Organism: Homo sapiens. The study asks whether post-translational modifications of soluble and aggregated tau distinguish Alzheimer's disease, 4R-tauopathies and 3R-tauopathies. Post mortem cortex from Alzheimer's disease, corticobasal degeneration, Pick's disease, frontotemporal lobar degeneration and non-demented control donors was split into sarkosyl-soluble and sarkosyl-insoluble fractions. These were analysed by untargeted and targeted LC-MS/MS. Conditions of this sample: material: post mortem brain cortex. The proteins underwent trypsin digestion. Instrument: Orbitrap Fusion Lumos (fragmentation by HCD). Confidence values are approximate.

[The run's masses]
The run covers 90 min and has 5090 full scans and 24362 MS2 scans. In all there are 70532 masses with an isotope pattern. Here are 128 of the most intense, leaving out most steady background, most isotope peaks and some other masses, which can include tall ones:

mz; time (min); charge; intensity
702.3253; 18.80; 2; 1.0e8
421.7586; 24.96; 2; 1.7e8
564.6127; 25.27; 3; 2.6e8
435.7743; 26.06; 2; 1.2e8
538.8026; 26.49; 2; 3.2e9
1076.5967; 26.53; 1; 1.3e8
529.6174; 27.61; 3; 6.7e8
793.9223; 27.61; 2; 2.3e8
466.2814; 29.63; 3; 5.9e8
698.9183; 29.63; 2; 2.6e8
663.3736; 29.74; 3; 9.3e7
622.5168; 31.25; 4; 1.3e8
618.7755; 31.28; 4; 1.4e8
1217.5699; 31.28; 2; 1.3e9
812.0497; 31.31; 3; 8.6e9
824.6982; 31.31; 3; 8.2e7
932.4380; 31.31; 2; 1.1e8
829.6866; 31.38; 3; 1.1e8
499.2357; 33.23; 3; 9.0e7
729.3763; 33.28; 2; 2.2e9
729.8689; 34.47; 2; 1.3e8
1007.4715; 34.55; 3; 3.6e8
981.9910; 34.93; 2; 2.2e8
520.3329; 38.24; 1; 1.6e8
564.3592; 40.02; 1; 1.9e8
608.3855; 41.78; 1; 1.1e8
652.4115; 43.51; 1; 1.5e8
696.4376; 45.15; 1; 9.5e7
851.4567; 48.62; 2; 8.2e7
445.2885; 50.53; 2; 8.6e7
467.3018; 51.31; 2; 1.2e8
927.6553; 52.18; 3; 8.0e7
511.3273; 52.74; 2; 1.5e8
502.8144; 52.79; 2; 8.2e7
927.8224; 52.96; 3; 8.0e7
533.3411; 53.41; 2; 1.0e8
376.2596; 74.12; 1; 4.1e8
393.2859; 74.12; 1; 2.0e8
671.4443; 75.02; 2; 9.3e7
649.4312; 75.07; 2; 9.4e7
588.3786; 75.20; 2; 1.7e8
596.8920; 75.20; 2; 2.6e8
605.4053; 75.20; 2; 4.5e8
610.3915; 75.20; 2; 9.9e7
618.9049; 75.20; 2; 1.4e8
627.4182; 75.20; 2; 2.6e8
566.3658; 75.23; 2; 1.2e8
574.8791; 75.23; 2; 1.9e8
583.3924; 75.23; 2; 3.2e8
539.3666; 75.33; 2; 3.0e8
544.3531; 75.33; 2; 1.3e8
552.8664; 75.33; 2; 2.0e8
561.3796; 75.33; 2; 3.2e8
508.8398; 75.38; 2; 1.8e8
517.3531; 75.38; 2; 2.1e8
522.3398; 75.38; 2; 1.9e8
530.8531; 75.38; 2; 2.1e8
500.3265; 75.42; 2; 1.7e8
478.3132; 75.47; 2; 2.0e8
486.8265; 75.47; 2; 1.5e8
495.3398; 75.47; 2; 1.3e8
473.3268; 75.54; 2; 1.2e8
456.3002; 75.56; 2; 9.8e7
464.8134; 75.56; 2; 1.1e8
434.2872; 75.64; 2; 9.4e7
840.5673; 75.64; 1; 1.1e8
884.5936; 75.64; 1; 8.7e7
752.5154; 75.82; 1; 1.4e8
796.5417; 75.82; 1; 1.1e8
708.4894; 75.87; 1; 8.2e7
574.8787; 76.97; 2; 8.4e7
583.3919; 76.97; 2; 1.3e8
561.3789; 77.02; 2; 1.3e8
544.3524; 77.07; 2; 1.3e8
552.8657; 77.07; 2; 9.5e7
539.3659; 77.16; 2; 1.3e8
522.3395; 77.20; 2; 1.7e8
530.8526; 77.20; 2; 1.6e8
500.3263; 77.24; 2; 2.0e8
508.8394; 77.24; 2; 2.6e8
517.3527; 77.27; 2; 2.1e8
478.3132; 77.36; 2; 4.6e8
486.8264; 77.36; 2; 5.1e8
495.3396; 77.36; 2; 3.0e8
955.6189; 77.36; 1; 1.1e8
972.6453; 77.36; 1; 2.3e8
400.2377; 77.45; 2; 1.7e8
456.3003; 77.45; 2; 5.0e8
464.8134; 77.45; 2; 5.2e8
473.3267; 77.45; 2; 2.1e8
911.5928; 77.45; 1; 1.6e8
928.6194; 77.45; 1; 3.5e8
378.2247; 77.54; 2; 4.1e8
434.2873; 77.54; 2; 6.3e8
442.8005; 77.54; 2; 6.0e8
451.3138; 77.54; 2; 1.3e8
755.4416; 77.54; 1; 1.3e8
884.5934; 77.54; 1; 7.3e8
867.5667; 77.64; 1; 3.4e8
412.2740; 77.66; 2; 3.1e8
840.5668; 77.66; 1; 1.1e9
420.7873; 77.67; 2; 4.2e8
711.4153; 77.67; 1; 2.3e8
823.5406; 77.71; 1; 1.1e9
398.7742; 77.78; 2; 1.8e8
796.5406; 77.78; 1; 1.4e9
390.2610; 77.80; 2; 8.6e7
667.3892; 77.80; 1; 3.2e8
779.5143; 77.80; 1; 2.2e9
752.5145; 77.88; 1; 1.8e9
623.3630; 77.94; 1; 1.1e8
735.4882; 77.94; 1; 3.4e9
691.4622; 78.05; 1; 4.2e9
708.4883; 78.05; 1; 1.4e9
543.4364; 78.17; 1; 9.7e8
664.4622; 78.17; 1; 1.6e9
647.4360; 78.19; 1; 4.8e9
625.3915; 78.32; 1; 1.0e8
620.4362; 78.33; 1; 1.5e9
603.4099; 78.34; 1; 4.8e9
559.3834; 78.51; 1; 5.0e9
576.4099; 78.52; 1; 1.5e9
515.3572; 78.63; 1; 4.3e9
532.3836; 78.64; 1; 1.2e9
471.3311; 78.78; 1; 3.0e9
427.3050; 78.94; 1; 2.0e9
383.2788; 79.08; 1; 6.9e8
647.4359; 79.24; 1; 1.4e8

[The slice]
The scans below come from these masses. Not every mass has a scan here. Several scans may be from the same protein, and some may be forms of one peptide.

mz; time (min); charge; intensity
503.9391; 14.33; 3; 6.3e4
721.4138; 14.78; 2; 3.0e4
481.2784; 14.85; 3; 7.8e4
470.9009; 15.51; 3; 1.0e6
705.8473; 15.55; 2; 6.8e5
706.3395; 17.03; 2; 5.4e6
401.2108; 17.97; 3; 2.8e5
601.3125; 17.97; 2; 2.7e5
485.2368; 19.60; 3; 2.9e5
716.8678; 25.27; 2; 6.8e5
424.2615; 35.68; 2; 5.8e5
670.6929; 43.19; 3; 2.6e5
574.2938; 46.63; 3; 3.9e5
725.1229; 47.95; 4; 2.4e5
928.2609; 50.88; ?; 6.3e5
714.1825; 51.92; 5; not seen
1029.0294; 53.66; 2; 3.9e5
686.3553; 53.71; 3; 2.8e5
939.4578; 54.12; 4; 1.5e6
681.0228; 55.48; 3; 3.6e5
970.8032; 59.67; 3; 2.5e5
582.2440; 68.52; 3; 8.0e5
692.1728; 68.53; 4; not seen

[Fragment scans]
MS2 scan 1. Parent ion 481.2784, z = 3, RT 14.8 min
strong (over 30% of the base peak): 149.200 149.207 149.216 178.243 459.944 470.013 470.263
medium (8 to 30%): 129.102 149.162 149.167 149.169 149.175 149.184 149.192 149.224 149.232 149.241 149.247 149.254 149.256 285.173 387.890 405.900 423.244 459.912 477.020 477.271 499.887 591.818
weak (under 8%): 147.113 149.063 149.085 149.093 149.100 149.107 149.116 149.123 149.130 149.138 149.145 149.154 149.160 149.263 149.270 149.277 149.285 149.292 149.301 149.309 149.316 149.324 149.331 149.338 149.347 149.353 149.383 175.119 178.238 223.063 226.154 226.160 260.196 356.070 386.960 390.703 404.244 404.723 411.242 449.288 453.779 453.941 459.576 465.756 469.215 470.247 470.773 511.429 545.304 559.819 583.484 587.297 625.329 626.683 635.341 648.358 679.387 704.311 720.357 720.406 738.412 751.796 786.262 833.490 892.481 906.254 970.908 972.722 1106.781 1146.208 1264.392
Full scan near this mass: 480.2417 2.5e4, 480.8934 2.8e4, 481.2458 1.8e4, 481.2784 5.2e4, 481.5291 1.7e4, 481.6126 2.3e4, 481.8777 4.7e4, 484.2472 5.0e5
Identified fragments: y1 +K 147.113 | y2 +I 260.196 | y5 +VM(+15.99)E 635.341 | y7 +EK 892.481 | b6 679.387 | b7(2+) +K 404.244 | b8(2+) +V 453.779 | b10(2+) +M(+15.99)E 591.818 | b11(2+) +I 648.358 | y1-H2O 129.102 | precursor-CH4SO(3+) 459.944
Top hit: RKPPAEKVM(+15.99)EIK
P(correct): 90%

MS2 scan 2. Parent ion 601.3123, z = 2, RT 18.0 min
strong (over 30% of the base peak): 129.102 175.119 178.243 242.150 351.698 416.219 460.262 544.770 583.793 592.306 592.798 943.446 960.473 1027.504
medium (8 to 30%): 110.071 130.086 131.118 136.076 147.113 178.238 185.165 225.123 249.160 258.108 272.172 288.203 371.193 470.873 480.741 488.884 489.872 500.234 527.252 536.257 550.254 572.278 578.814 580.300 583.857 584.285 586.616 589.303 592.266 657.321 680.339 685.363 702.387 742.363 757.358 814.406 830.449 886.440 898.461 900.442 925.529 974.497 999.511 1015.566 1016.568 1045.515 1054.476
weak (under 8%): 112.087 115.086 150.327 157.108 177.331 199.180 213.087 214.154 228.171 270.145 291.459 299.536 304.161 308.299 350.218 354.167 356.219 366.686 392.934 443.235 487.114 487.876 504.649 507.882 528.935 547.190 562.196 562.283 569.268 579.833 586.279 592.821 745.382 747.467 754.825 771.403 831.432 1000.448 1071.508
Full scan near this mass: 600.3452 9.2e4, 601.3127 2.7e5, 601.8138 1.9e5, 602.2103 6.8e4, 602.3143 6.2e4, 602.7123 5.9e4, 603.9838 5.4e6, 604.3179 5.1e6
Identified fragments: y1 +R 175.119 | y2 +E 304.161 | y3 +R 460.262 | y4 +E 589.303 | y5 +L 702.387 | y5(2+) 351.698 | y6 +E 831.432 | y6(2+) 416.219 | y7 +E 960.473 | y7(2+) 480.741 | y8(2+) +Q 544.770 | b2 +LQ 242.150 | b3 +E 371.193 | b4 +E 500.234 | b6 +LE 742.363 | b7 +R 898.461 | b8 +E 1027.504 | y1-H2O 157.108 | y3-NH3 443.235 | y4-NH3 572.278 | y5-NH3 685.363 | y6-NH3 814.406 | y7-NH3 943.446 | y8-NH3 1071.508 | y8-NH3(2+) 536.257 | b2-NH3 225.123 | b3-NH3 354.167 | a2 214.154 | a8 999.511 | precursor-H2O(2+) 592.306 | precursor-NH3(2+) 592.798 | int(QE) 258.108 | Imm-R-NH3 112.087
Top hit: LQEELERER
P(correct): 90%

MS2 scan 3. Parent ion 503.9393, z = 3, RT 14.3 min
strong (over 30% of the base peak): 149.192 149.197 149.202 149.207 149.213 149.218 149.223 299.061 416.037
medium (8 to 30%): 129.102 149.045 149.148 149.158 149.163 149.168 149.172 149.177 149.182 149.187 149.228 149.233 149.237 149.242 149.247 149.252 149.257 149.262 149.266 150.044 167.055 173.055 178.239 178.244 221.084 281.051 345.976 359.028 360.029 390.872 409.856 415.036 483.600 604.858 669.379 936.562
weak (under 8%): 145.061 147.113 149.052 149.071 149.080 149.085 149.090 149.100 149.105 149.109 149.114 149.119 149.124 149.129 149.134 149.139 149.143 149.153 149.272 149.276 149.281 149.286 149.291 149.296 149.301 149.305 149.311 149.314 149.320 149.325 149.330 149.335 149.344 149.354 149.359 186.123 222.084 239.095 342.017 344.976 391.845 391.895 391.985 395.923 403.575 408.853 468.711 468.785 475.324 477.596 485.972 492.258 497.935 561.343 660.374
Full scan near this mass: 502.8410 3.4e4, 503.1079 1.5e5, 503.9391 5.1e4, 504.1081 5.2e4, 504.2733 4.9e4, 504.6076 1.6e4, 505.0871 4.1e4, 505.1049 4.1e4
Identified fragments: y1 +K 147.113 | y4 +TVK 475.324 | y9 936.562 | y9(2+) 468.785 | y11(2+) +GK 561.343 | y12(2+) +S 604.858 | y12(3+) 403.575 | y13(2+) +E 669.379 | b1 +(+43.01)-E 173.055 | b9(2+) 468.711 | y1-H2O 129.102 | y13-H2O(2+) 660.374 | a1 145.061 | precursor-H2O(3+) 497.935
Top hit: (+43.01)-EESGKPGAHVTVKK
P(correct): 35%

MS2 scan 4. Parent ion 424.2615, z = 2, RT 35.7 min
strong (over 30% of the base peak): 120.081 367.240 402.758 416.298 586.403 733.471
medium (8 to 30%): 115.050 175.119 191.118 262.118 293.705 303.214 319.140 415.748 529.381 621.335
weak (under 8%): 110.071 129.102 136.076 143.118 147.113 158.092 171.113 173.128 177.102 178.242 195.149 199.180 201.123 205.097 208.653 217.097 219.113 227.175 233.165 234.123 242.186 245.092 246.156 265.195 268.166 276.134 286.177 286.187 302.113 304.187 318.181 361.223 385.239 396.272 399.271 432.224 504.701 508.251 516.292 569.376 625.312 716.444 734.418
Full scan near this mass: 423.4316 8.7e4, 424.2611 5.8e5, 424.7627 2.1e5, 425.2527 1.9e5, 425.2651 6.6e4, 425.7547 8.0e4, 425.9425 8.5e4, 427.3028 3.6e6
Identified fragments: y1 +R 175.119 | y3 +KL 416.298 | y4 +L 529.381 | y4(2+) 265.195 | y5 +G 586.403 | y5(2+) 293.705 | y6 +F 733.471 | y6(2+) 367.240 | b2 +NF 262.118 | b3 +G 319.140 | b4 +L 432.224 | y1-NH3 158.092 | y3-NH3 399.271 | y5-NH3 569.376 | y6-NH3 716.444 | b2-NH3 245.092 | b3-NH3 302.113 | a2 234.123 | precursor-NH3(2+) 415.748 | int(GL-CO) 143.118 | int(GL) 171.113 | int(FG-CO) 177.102 | int(FG) 205.097 | int(LK) 242.186 | int(FGL) 318.181 | Imm-F 120.081
Top hit: NFGLKLR
P(correct): 75%

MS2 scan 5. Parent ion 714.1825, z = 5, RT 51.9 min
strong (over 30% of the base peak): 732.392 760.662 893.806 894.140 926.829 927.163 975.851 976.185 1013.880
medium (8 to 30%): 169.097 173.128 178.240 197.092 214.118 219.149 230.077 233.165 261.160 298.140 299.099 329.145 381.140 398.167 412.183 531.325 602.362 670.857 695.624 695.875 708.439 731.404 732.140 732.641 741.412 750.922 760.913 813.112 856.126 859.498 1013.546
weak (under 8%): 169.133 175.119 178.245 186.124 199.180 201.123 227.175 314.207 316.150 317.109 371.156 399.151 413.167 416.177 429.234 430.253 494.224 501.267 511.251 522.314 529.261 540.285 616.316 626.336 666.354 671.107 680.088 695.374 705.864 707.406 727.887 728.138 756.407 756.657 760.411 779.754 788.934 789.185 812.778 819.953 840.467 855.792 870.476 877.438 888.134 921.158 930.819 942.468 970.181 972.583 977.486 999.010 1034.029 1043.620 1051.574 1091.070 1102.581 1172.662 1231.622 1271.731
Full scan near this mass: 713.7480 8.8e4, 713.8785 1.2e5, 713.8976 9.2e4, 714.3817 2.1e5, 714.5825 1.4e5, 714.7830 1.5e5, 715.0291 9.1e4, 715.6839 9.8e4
Identified fragments: y1 +R 175.119 | y5 531.325 | y6 +A 602.362 | y7 +E 731.404 | y8 +K 859.498 | y8(2+) 430.253 | y9 +L 972.583 | y10 +A 1043.620 | y10(2+) 522.314 | y11 +E 1172.662 | y12 +V 1271.731 | y14(2+) +AA 707.406 | y15(2+) +S 750.922 | y21(3+) 741.412 | y22(3+) +D 779.754 | y23(3+) +V 812.778 | y24(3+) +E 855.792 | y25(3+) +N 893.806 | y26(3+) +V 926.829 | y27(3+) +F 975.851 | y28(3+) +L 1013.546 | b2 +VN 214.118 | b3 +D 329.145 | b4 +S 416.177 | b5 +I 529.261 | b18(2+) 1034.029 | b2-NH3 197.092 | b4-H2O 398.167 | b4-NH3 399.151 | b5-H2O 511.251 | b8-H2O 870.476 | a2 186.124 | a5 501.267 | int(DSI-H2O) 298.140 | int(NDS-H2O) 299.099 | int(SIL) 314.207 | int(DSI) 316.150 | int(NDS) 317.109 | int(DSIL) 429.234 | y24(3+) iso1 856.126 | y25(3+) iso1 894.140 | y26(3+) iso1 927.163 | y27(3+) iso1 976.185
Top hit: VNDSILFVNEVDVREVTHSAAVEALKEAGSIVR
P(correct): 99%

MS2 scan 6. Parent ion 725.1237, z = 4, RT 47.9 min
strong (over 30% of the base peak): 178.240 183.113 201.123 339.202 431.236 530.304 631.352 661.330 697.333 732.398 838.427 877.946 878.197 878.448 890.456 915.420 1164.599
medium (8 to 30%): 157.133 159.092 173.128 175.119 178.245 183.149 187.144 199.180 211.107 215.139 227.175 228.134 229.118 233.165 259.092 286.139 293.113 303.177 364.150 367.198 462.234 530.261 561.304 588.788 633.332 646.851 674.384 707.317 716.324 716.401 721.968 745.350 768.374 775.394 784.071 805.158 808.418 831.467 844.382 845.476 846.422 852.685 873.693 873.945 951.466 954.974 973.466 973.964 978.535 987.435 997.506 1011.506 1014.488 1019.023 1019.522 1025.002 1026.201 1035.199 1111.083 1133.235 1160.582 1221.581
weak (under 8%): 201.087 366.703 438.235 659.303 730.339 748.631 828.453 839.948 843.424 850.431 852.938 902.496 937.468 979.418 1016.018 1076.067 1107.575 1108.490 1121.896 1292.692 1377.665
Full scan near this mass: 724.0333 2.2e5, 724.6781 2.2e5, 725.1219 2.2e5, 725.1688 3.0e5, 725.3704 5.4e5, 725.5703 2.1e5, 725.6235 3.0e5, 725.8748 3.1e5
Identified fragments: y1 +R 175.119 | y2 +Q 303.177 | y3 +Q 431.236 | y4 +V 530.304 | y5 +T 631.352 | y6 +T 732.398 | y6(2+) 366.703 | y7 +V 831.467 | y8 +F 978.535 | y9 +E 1107.575 | y10 +G 1164.599 | y11 +K 1292.692 | y11(2+) 646.851 | y14(2+) +SWL 839.948 | y16(2+) +DD 954.974 | y17(2+) +K 1019.023 | y19(2+) +AL 1111.083 | y20(3+) +E 784.071 | y21(3+) +Y 838.427 | y23(3+) +GV 890.456 | b2 +EV 229.118 | b3 +G 286.139 | b2-H2O 211.107 | b4-H2O 367.198 | b5-H2O 530.261 | b6-H2O 659.303 | b7-H2O 730.339 | b8-H2O 843.424 | b17-H2O(2+) 951.466 | b18-H2O(2+) 1025.002 | a2 201.123 | int(EA) 201.087 | int(VQ) 228.134 | int(YE) 293.113 | int(YEA) 364.150 | int(KGEF) 462.234 | Imm-W 159.092 | y17(2+) iso1 1019.522
Top hit: EVGVYEALKDDSWLKGEFVTTVQQR
P(correct): 99%
Probably co-isolated: DEKVFLLGEEVAQYDGAYK (3+), giving y4 438.235 | y6 716.324 | y7 844.382 | b7 845.476 | b8 902.496 | y8 915.420 | y9 1014.488 | b10 1160.582

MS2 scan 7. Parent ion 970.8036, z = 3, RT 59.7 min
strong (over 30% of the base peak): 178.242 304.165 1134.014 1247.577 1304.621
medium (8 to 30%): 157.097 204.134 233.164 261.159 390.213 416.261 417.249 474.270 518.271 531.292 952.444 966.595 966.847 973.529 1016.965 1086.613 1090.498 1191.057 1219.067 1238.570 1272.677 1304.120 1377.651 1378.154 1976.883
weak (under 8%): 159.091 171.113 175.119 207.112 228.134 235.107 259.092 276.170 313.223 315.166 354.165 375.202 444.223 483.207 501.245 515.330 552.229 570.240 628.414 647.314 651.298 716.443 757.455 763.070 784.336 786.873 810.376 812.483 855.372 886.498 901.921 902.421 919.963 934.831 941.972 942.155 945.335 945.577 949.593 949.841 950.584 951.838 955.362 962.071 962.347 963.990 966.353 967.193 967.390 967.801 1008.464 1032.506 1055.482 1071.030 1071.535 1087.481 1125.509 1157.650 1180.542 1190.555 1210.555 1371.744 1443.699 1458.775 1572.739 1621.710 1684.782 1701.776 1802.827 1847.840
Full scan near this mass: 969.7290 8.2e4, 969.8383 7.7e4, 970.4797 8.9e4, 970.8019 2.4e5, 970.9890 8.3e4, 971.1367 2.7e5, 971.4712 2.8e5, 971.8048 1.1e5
Identified fragments: y2 +GK 204.134 | y3 +W 390.213 | y4 +Q 518.271 | y5 +E 647.314 | y6 +Y 810.376 | y8 +NY 1087.481 | y11 +SLR 1443.699 | y12 +E 1572.739 | y12(2+) 786.873 | y13 +E 1701.776 | y14 +T 1802.827 | y14(2+) 901.921 | y15(2+) +T 952.444 | y16(2+) +E 1016.965 | y17(2+) +F 1090.498 | y18(2+) +S 1134.014 | y19(2+) +L 1190.555 | y20(2+) +G 1219.067 | y21(2+) +G 1247.577 | y22(2+) +I 1304.120 | y23(2+) +F 1377.651 | b1 +(+43.01)-L 157.097 | b2 +F 304.165 | b3 +I 417.249 | b4 +G 474.270 | b5 +G 531.292 | y4-NH3 501.245 | y18-NH3(2+) 1125.509 | y20-NH3(2+) 1210.555 | y21-H2O(2+) 1238.570 | a2 276.170 | int(IG) 171.113 | int(SF-CO) 207.112 | int(IGG) 228.134 | int(FI-CO) 233.164 | int(SF) 235.107 | int(EE) 259.092 | int(FI) 261.159 | int(GGLS) 315.166 | int(FIGG) 375.202 | Imm-W 159.091 | y14(2+) iso1 902.421 | y19(2+) iso1 1191.057 | y22(2+) iso1 1304.621 | y23(2+) iso1 1378.154
Top hit: (+43.01)-LFIGGLSFETTEESLRNYYEQWGK
P(correct): 90%

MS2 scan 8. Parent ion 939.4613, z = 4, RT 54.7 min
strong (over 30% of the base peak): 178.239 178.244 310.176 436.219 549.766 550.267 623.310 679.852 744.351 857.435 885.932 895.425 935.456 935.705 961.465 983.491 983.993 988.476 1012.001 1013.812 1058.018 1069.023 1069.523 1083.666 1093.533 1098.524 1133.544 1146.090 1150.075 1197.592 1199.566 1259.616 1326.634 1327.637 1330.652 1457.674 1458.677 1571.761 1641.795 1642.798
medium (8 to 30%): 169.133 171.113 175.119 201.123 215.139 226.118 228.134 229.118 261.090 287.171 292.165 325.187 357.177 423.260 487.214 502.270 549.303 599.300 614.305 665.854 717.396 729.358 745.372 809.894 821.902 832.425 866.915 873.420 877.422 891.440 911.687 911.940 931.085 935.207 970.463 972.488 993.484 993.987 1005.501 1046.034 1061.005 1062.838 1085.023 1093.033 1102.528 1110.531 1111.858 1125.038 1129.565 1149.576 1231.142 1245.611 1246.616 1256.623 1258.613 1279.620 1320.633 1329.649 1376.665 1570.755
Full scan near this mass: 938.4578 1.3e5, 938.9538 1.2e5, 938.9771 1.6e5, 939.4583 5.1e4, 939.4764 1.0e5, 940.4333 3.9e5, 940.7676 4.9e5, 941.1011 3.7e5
Identified fragments: y2 +YK 310.176 | y3 +L 423.260 | y5 +FF 717.396 | y6 +D 832.425 | y7 +E 961.465 | y8 +H 1098.524 | y8(2+) 549.766 | y9 +V 1197.592 | y9(2+) 599.300 | y10 +E 1326.634 | y11 +M 1457.674 | y12 +L 1570.755 | y13 +A 1641.795 | y16(2+) +PVQ 983.491 | y17(2+) +G 1012.001 | y18(2+) +N 1069.023 | y19(2+) +E 1133.544 | b2 +LG 171.113 | b5 +SND 487.214 | b7 +KE 744.351 | b8 +I 857.435 | b9 +M 988.476 | b11 +KE 1245.611 | b11(2+) 623.310 | b12(2+) +L 679.852 | b13(2+) +M 745.372 | b14(2+) +E 809.894 | b15(2+) +N 866.915 | b16(2+) +G 895.425 | b18(2+) +PV 993.484 | b20(2+) +QA 1093.033 | b21(2+) +L 1149.576 | b23(2+) +ME 1279.620 | y2-H2O 292.165 | y19-NH3(2+) 1125.038 | b9-H2O 970.463 | b11-H2O(2+) 614.305 | b24-NH3(2+) 1320.633 | precursor-NH3(4+) 935.207 | int(EV-CO) 201.123 | int(VQ) 228.134 | int(EV) 229.118 | int(ME) 261.090 | int(PVQ) 325.187 | int(KEIM) 502.270 | y8(2+) iso1 550.267 | precursor-NH3(4+) iso1 935.456 | precursor-NH3(4+) iso2 935.705 | y16(2+) iso1 983.993 | b18(2+) iso1 993.987 | y18(2+) iso1 1069.523 | b20(2+) iso1 1093.533 | b21(2+) iso1 1150.075 | b11 iso1 1246.616 | y10 iso1 1327.637 | y11 iso1 1458.677 | y12 iso1 1571.761 | y13 iso1 1642.798
Top hit: LGSNDKEIMKELMENGPVQALMEVHEDFFLYK
P(correct): 99%

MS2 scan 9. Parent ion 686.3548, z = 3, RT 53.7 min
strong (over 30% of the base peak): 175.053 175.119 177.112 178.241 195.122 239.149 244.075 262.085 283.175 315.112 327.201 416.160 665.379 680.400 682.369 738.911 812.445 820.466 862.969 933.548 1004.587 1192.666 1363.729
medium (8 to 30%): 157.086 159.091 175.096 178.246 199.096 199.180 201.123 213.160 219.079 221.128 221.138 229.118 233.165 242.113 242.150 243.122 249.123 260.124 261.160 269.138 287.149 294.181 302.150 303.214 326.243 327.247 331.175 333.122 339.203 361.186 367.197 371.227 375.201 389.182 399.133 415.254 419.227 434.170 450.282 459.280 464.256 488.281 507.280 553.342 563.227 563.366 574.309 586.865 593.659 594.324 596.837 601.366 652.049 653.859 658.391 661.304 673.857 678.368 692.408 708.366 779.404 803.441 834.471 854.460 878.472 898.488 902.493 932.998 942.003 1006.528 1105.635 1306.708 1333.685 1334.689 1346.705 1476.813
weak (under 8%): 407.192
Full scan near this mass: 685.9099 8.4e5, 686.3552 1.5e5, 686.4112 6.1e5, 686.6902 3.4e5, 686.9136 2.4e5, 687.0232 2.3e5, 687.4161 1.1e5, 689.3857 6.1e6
Identified fragments: y1 +R 175.119 | y2 +K 303.214 | y3 +F 450.282 | y4 +L 563.366 | y5 +E 692.408 | y6 +Q 820.466 | y7 +I 933.548 | y8 +A 1004.587 | y9 +T 1105.635 | y6-NH3 803.441 | b3-CH4SO 242.113
Top hit: M(+15.99)SATFIGNNTAIQELFKR
P(correct): 90%

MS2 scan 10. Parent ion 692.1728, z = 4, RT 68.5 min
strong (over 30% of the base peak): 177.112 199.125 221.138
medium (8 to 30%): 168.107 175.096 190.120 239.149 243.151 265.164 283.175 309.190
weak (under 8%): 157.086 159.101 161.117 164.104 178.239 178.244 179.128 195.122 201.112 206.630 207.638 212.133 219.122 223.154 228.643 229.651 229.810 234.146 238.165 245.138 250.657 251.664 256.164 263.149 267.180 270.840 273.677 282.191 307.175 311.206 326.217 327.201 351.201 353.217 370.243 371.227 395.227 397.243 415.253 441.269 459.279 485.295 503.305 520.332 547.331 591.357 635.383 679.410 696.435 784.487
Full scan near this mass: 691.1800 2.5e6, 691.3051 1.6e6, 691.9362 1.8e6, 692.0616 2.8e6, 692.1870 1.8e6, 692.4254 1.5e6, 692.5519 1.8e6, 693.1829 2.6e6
Identified fragments: -
Top hit: no peptide assigned

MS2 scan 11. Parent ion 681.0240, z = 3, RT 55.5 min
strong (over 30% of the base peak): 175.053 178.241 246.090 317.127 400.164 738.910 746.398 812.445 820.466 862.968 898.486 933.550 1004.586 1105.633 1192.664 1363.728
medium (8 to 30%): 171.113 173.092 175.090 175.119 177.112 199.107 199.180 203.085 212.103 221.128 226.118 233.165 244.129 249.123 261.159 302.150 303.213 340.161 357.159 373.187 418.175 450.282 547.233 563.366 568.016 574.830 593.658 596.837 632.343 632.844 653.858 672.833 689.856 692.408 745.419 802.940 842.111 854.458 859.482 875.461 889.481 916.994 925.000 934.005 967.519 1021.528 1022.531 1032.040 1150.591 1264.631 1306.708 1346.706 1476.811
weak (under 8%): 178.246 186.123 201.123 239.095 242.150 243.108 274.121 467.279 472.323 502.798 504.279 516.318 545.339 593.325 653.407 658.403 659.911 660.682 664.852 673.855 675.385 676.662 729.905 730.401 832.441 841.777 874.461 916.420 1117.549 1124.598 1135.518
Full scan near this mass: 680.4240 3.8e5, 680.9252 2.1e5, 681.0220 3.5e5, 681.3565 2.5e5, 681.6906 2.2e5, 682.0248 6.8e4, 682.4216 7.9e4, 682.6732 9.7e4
Against scan 9, the neutral mass is about 15.99 Da lighter. Shared peaks include that scan's y2, y3, y4, y5, y6, y7, y8 and y9.
Identified fragments: y1 +R 175.119 | y2 +K 303.213 | y3 +F 450.282 | y4 +L 563.366 | y5 +E 692.408 | y6 +Q 820.466 | y7 +I 933.550 | y7(2+) 467.279 | y8 +A 1004.586 | y8(2+) 502.798 | y9 +T 1105.633 | y5-NH3 675.385
Top hit: MSATFIGNNTAIQELFKR
P(correct): 98%

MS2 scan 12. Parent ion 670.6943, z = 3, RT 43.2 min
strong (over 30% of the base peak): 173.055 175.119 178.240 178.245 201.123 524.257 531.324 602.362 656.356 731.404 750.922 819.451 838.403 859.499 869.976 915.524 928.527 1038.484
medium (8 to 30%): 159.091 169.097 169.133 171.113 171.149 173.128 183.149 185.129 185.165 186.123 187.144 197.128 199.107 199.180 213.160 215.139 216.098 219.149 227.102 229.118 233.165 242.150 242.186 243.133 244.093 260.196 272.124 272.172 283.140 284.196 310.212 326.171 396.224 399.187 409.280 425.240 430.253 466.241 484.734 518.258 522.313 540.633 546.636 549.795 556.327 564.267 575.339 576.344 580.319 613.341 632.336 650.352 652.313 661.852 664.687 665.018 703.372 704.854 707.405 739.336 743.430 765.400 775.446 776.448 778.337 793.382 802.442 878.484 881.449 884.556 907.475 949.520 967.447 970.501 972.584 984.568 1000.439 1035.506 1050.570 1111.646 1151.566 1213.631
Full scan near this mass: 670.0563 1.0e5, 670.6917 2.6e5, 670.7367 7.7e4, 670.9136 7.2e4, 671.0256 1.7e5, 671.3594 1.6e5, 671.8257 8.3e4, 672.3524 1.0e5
Against scan 5, the neutral mass is about 1556.82 Da lighter. Recurring here: scan 5's y6, y7, y8, y8(2+), y9, y10(2+), y14(2+) and y15(2+).
Identified fragments: y1 +R 175.119 | y5 531.324 | y6 +A 602.362 | y7 +E 731.404 | y8 +K 859.499 | y8(2+) 430.253 | y9 +L 972.584 | y10(2+) +A 522.313 | y14(2+) 707.405 | y15(2+) +S 750.922 | y16(2+) +H 819.451 | y16(3+) 546.636 | y17(2+) +T 869.976 | y17(3+) 580.319 | y18(3+) +V 613.341 | b1 +(+43.01)-E 173.055 | b2 +V 272.124 | b7 739.336 | b8 +V 838.403 | b9 +E 967.447 | b10 +A 1038.484 | b11 +L 1151.566 | b13(2+) +KE 704.854 | precursor-H2O(3+) 664.687 | precursor-NH3(3+) 665.018 | int(AGS) 216.098 | int(AAV) 242.150
Top hit: (+43.01)-EVTHSAAVEALKEAGSIVR
P(correct): 85%

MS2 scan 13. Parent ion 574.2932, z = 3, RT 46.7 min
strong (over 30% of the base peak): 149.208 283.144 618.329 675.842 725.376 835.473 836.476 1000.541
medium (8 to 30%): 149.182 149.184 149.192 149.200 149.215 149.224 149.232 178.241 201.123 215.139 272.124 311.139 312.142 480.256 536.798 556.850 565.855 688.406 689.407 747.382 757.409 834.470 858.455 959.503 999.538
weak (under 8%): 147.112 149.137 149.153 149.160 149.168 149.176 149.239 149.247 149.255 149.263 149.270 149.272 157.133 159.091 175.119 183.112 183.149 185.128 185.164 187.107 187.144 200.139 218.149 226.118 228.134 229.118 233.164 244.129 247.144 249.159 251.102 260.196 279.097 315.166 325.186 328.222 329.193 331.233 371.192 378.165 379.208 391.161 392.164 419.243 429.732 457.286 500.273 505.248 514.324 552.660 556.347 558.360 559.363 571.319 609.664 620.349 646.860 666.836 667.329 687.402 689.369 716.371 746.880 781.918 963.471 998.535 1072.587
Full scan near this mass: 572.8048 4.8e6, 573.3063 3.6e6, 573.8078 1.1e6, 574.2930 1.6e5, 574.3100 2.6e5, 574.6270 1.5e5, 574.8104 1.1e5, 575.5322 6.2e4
Identified fragments: y1 +R 175.119 | y3 +GP 329.193 | y4 +K 457.286 | y5 +Y 620.349 | y6 +H 757.409 | y6(2+) 379.208 | y7 +T 858.455 | y7(2+) 429.732 | y8 +T 959.503 | y8(2+) 480.256 | y9 +I 1072.587 | y9(2+) 536.798 | y10(2+) +Y 618.329 | y11(2+) +D 675.842 | y12(2+) +V 725.376 | y13(2+) +L 781.918 | b2 +(+43.01)-DL 272.124 | b3 +V 371.192 | y11-H2O(2+) 666.836 | y11-NH3(2+) 667.329 | y12-H2O(2+) 716.371 | a2 244.129 | int(VDY) 378.165
Top hit: (+43.01)-DLVDYITTHYKGPR
P(correct): 65%

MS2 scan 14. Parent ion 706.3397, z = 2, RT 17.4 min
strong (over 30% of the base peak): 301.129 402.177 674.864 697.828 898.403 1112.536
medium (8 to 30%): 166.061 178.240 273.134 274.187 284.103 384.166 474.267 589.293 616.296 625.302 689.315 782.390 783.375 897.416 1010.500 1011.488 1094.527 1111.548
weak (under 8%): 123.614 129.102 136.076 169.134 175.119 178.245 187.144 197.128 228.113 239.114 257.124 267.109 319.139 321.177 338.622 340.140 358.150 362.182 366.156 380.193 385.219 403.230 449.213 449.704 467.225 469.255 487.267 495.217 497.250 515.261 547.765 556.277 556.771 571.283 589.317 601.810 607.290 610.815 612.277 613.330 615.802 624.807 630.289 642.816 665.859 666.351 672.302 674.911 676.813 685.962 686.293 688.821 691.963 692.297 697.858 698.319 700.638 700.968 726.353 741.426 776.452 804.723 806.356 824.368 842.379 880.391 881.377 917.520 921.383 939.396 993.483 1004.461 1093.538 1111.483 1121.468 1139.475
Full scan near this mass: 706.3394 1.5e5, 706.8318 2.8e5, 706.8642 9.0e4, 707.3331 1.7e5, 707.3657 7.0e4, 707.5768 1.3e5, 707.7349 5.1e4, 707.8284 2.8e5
Identified fragments: y1 +R 175.119 | y2 +V 274.187 | y3 +E 403.230 | y4 +A 474.267 | y5 +N(+0.98) 589.293 | y6 +H 726.353 | y7 +G 783.375 | y8 +N 897.416 | y8(2+) 449.213 | y9 +I 1010.500 | y10 +T 1111.548 | y10(2+) 556.277 | y11(2+) +H 624.807 | b2 +YH 301.129 | b3 +T 402.177 | b4 +I 515.261 | y3-H2O 385.219 | y5-H2O 571.283 | y8-NH3 880.391 | y9-NH3 993.483 | y10-H2O 1093.538 | y10-NH3 1094.527 | y10-NH3(2+) 547.765 | y11-H2O(2+) 615.802 | y11-NH3(2+) 616.296 | b3-H2O 384.166 | b4-H2O 497.250 | b5-NH3 612.277 | b7-NH3 806.356 | b8-NH3 921.383 | b10-NH3 1121.468 | a2 273.134 | a4 487.267 | precursor-NH3(2+) 697.828 | int(HT) 239.114 | Imm-Y 136.076
Top hit: YHTINGHN(+0.98)AEVR
P(correct): 70%
Also possible: YHTIN(+0.98)GHNAEVR - 25%
The doubt is over which residue is modified.

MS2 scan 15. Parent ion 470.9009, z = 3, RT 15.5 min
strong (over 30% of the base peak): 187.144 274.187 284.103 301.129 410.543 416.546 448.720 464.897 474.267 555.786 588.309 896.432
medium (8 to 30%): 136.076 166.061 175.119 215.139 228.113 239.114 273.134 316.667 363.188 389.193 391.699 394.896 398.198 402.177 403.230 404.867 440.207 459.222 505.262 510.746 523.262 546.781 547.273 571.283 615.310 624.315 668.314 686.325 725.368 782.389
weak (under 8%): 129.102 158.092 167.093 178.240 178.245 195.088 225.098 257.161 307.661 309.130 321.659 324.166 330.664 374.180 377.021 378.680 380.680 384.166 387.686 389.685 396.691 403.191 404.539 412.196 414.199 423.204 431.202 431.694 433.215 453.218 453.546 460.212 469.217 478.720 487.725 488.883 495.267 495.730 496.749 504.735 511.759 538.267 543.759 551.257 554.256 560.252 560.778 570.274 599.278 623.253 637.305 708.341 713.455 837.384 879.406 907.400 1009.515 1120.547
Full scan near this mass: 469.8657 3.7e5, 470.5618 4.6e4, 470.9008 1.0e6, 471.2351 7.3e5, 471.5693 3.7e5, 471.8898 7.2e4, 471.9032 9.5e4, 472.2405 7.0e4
Identified fragments: y1 +R 175.119 | y2 +V 274.187 | y3 +E 403.230 | y4 +A 474.267 | y5 +N 588.309 | y6 +H 725.368 | y6(2+) 363.188 | y7 +G 782.389 | y7(2+) 391.699 | y8 +N 896.432 | y8(2+) 448.720 | y9 +I 1009.515 | y9(2+) 505.262 | y10(2+) +T 555.786 | y11(2+) +H 624.315 | y11(3+) 416.546 | b2 +YH 301.129 | b3 +T 402.177 | b6 +ING 686.325 | b7(2+) +H 412.196 | b8(2+) +N 469.217 | b9(2+) +A 504.735 | y1-NH3 158.092 | y2-NH3 257.161 | y5-NH3 571.283 | y6-NH3 708.341 | y8-NH3 879.406 | y8-NH3(2+) 440.207 | y9-NH3(2+) 496.749 | y10-H2O(2+) 546.781 | y10-NH3(2+) 547.273 | y11-H2O(2+) 615.310 | b3-H2O 384.166 | b6-H2O 668.314 | b7-H2O(2+) 403.191 | b8-H2O(2+) 460.212 | b9-H2O(2+) 495.730 | b10-H2O(2+) 560.252 | a2 273.134 | a3 374.180 | precursor-H2O(3+) 464.897 | int(GH-CO) 167.093 | int(TI-CO) 187.144 | int(GH) 195.088 | int(TI) 215.139 | int(HT) 239.114 | int(NGH) 309.130 | int(NAEV) 414.199 | Imm-Y 136.076
Top hit: YHTINGHNAEVR
P(correct): 99%

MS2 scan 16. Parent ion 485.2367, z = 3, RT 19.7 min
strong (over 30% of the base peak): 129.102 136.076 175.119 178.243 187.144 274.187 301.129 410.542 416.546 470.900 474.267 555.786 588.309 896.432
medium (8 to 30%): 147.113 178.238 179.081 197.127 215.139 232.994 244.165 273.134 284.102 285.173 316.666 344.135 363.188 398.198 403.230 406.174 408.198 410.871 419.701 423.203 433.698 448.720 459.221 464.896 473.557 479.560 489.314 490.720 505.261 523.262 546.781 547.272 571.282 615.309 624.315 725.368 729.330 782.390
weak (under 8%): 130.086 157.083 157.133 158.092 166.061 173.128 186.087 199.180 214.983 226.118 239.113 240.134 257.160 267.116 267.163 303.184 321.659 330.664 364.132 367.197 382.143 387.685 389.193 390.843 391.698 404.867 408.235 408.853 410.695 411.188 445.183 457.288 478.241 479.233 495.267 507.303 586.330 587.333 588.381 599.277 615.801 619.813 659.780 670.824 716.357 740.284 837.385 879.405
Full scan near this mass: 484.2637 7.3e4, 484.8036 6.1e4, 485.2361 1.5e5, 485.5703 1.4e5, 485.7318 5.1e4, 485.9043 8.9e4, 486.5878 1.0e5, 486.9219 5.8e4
Relative to scan 15, the neutral mass is about 43.01 Da heavier. The peaks in common include that scan's y7, y7(2+), y8, y8(2+), y9(2+), y10(2+), y11(2+) and y11(3+). Shifted by that mass, divided by the ion's charge: scan 15's b2 to 344.135, b3 to 445.183, b6 to 729.330, b7(2+) to 433.698, b8(2+) to 490.720.
Identified fragments: y1 +R 175.119 | y2 +V 274.187 | y3 +E 403.230 | y4 +A 474.267 | y5 +N 588.309 | y6 +H 725.368 | y6(2+) 363.188 | y7 +G 782.390 | y7(2+) 391.698 | y8 +N 896.432 | y8(2+) 448.720 | y9(2+) +I 505.261 | y10(2+) +T 555.786 | y11(2+) +H 624.315 | y11(3+) 416.546 | b2 +(+43.01)-YH 344.135 | b3 +T 445.183 | b6 +ING 729.330 | b7(2+) +H 433.698 | b8(2+) +N 490.720 | y1-NH3 158.092 | y2-NH3 257.160 | y5-NH3 571.282 | y8-NH3 879.405 | y10-H2O(2+) 546.781 | y10-NH3(2+) 547.272 | y11-H2O(2+) 615.309 | y11-NH3(2+) 615.801 | a1 179.081 | precursor-H2O(3+) 479.233 | precursor-NH3(3+) 479.560 | int(NA) 186.087 | int(TI-CO) 187.144 | int(TI-H2O) 197.127 | int(TI) 215.139 | int(HT) 239.113 | Imm-Y 136.076
Top hit: (+43.01)-YHTINGHNAEVR
P(correct): 85%

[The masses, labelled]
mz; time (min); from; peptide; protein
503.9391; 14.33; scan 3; (+43.01)-EESGKPGAHVTVKK (only a guess); HNRNPA2B1, if the peptide is right
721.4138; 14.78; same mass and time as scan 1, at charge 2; RKPPAEKVM(+15.99)EIK; DLG4
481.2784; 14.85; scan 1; RKPPAEKVM(+15.99)EIK; DLG4
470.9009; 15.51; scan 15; YHTINGHNAEVR; HNRNPA2B1
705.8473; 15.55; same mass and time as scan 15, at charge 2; YHTINGHNAEVR; HNRNPA2B1
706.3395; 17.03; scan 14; YHTINGHN(+0.98)AEVR (site uncertain); HNRNPA2B1
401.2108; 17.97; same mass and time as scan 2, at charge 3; LQEELERER; BSN
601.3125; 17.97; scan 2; LQEELERER; BSN
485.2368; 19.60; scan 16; (+43.01)-YHTINGHNAEVR; HNRNPA2B1
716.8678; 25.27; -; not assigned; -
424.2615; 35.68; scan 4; NFGLKLR (uncertain); -
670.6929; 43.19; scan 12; (+43.01)-EVTHSAAVEALKEAGSIVR; DLG4
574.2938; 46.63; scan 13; (+43.01)-DLVDYITTHYKGPR (uncertain); PMPCB, if the peptide is right
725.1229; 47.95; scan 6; EVGVYEALKDDSWLKGEFVTTVQQR; MDH1
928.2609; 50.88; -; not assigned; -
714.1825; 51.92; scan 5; VNDSILFVNEVDVREVTHSAAVEALKEAGSIVR; DLG4
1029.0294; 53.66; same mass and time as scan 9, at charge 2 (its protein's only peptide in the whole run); M(+15.99)SATFIGNNTAIQELFKR; TUBB8 (rests on one peptide)
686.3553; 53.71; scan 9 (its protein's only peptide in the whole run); M(+15.99)SATFIGNNTAIQELFKR; TUBB8 (rests on one peptide)
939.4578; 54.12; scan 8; LGSNDKEIMKELMENGPVQALMEVHEDFFLYK; TINAGL1
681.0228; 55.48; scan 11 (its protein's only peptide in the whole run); MSATFIGNNTAIQELFKR; TUBB8 (rests on one peptide)
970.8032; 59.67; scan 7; (+43.01)-LFIGGLSFETTEESLRNYYEQWGK; HNRNPA2B1
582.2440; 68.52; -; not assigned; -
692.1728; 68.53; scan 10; not assigned; -

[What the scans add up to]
- Scans 1, 5 and 12: 3 peptides of Disks large homolog 4 (DLG4, P78352). These scans cover residues 113-145 and 151-162 of its 724 residues.
- Scans 7, 14, 15 and 16: 2 peptides of Heterogeneous nuclear ribonucleoproteins A2/B1 (HNRNPA2B1, P22626). These scans cover residues 23-46 and 174-185 of its 353 residues. Scan 3 may belong here too.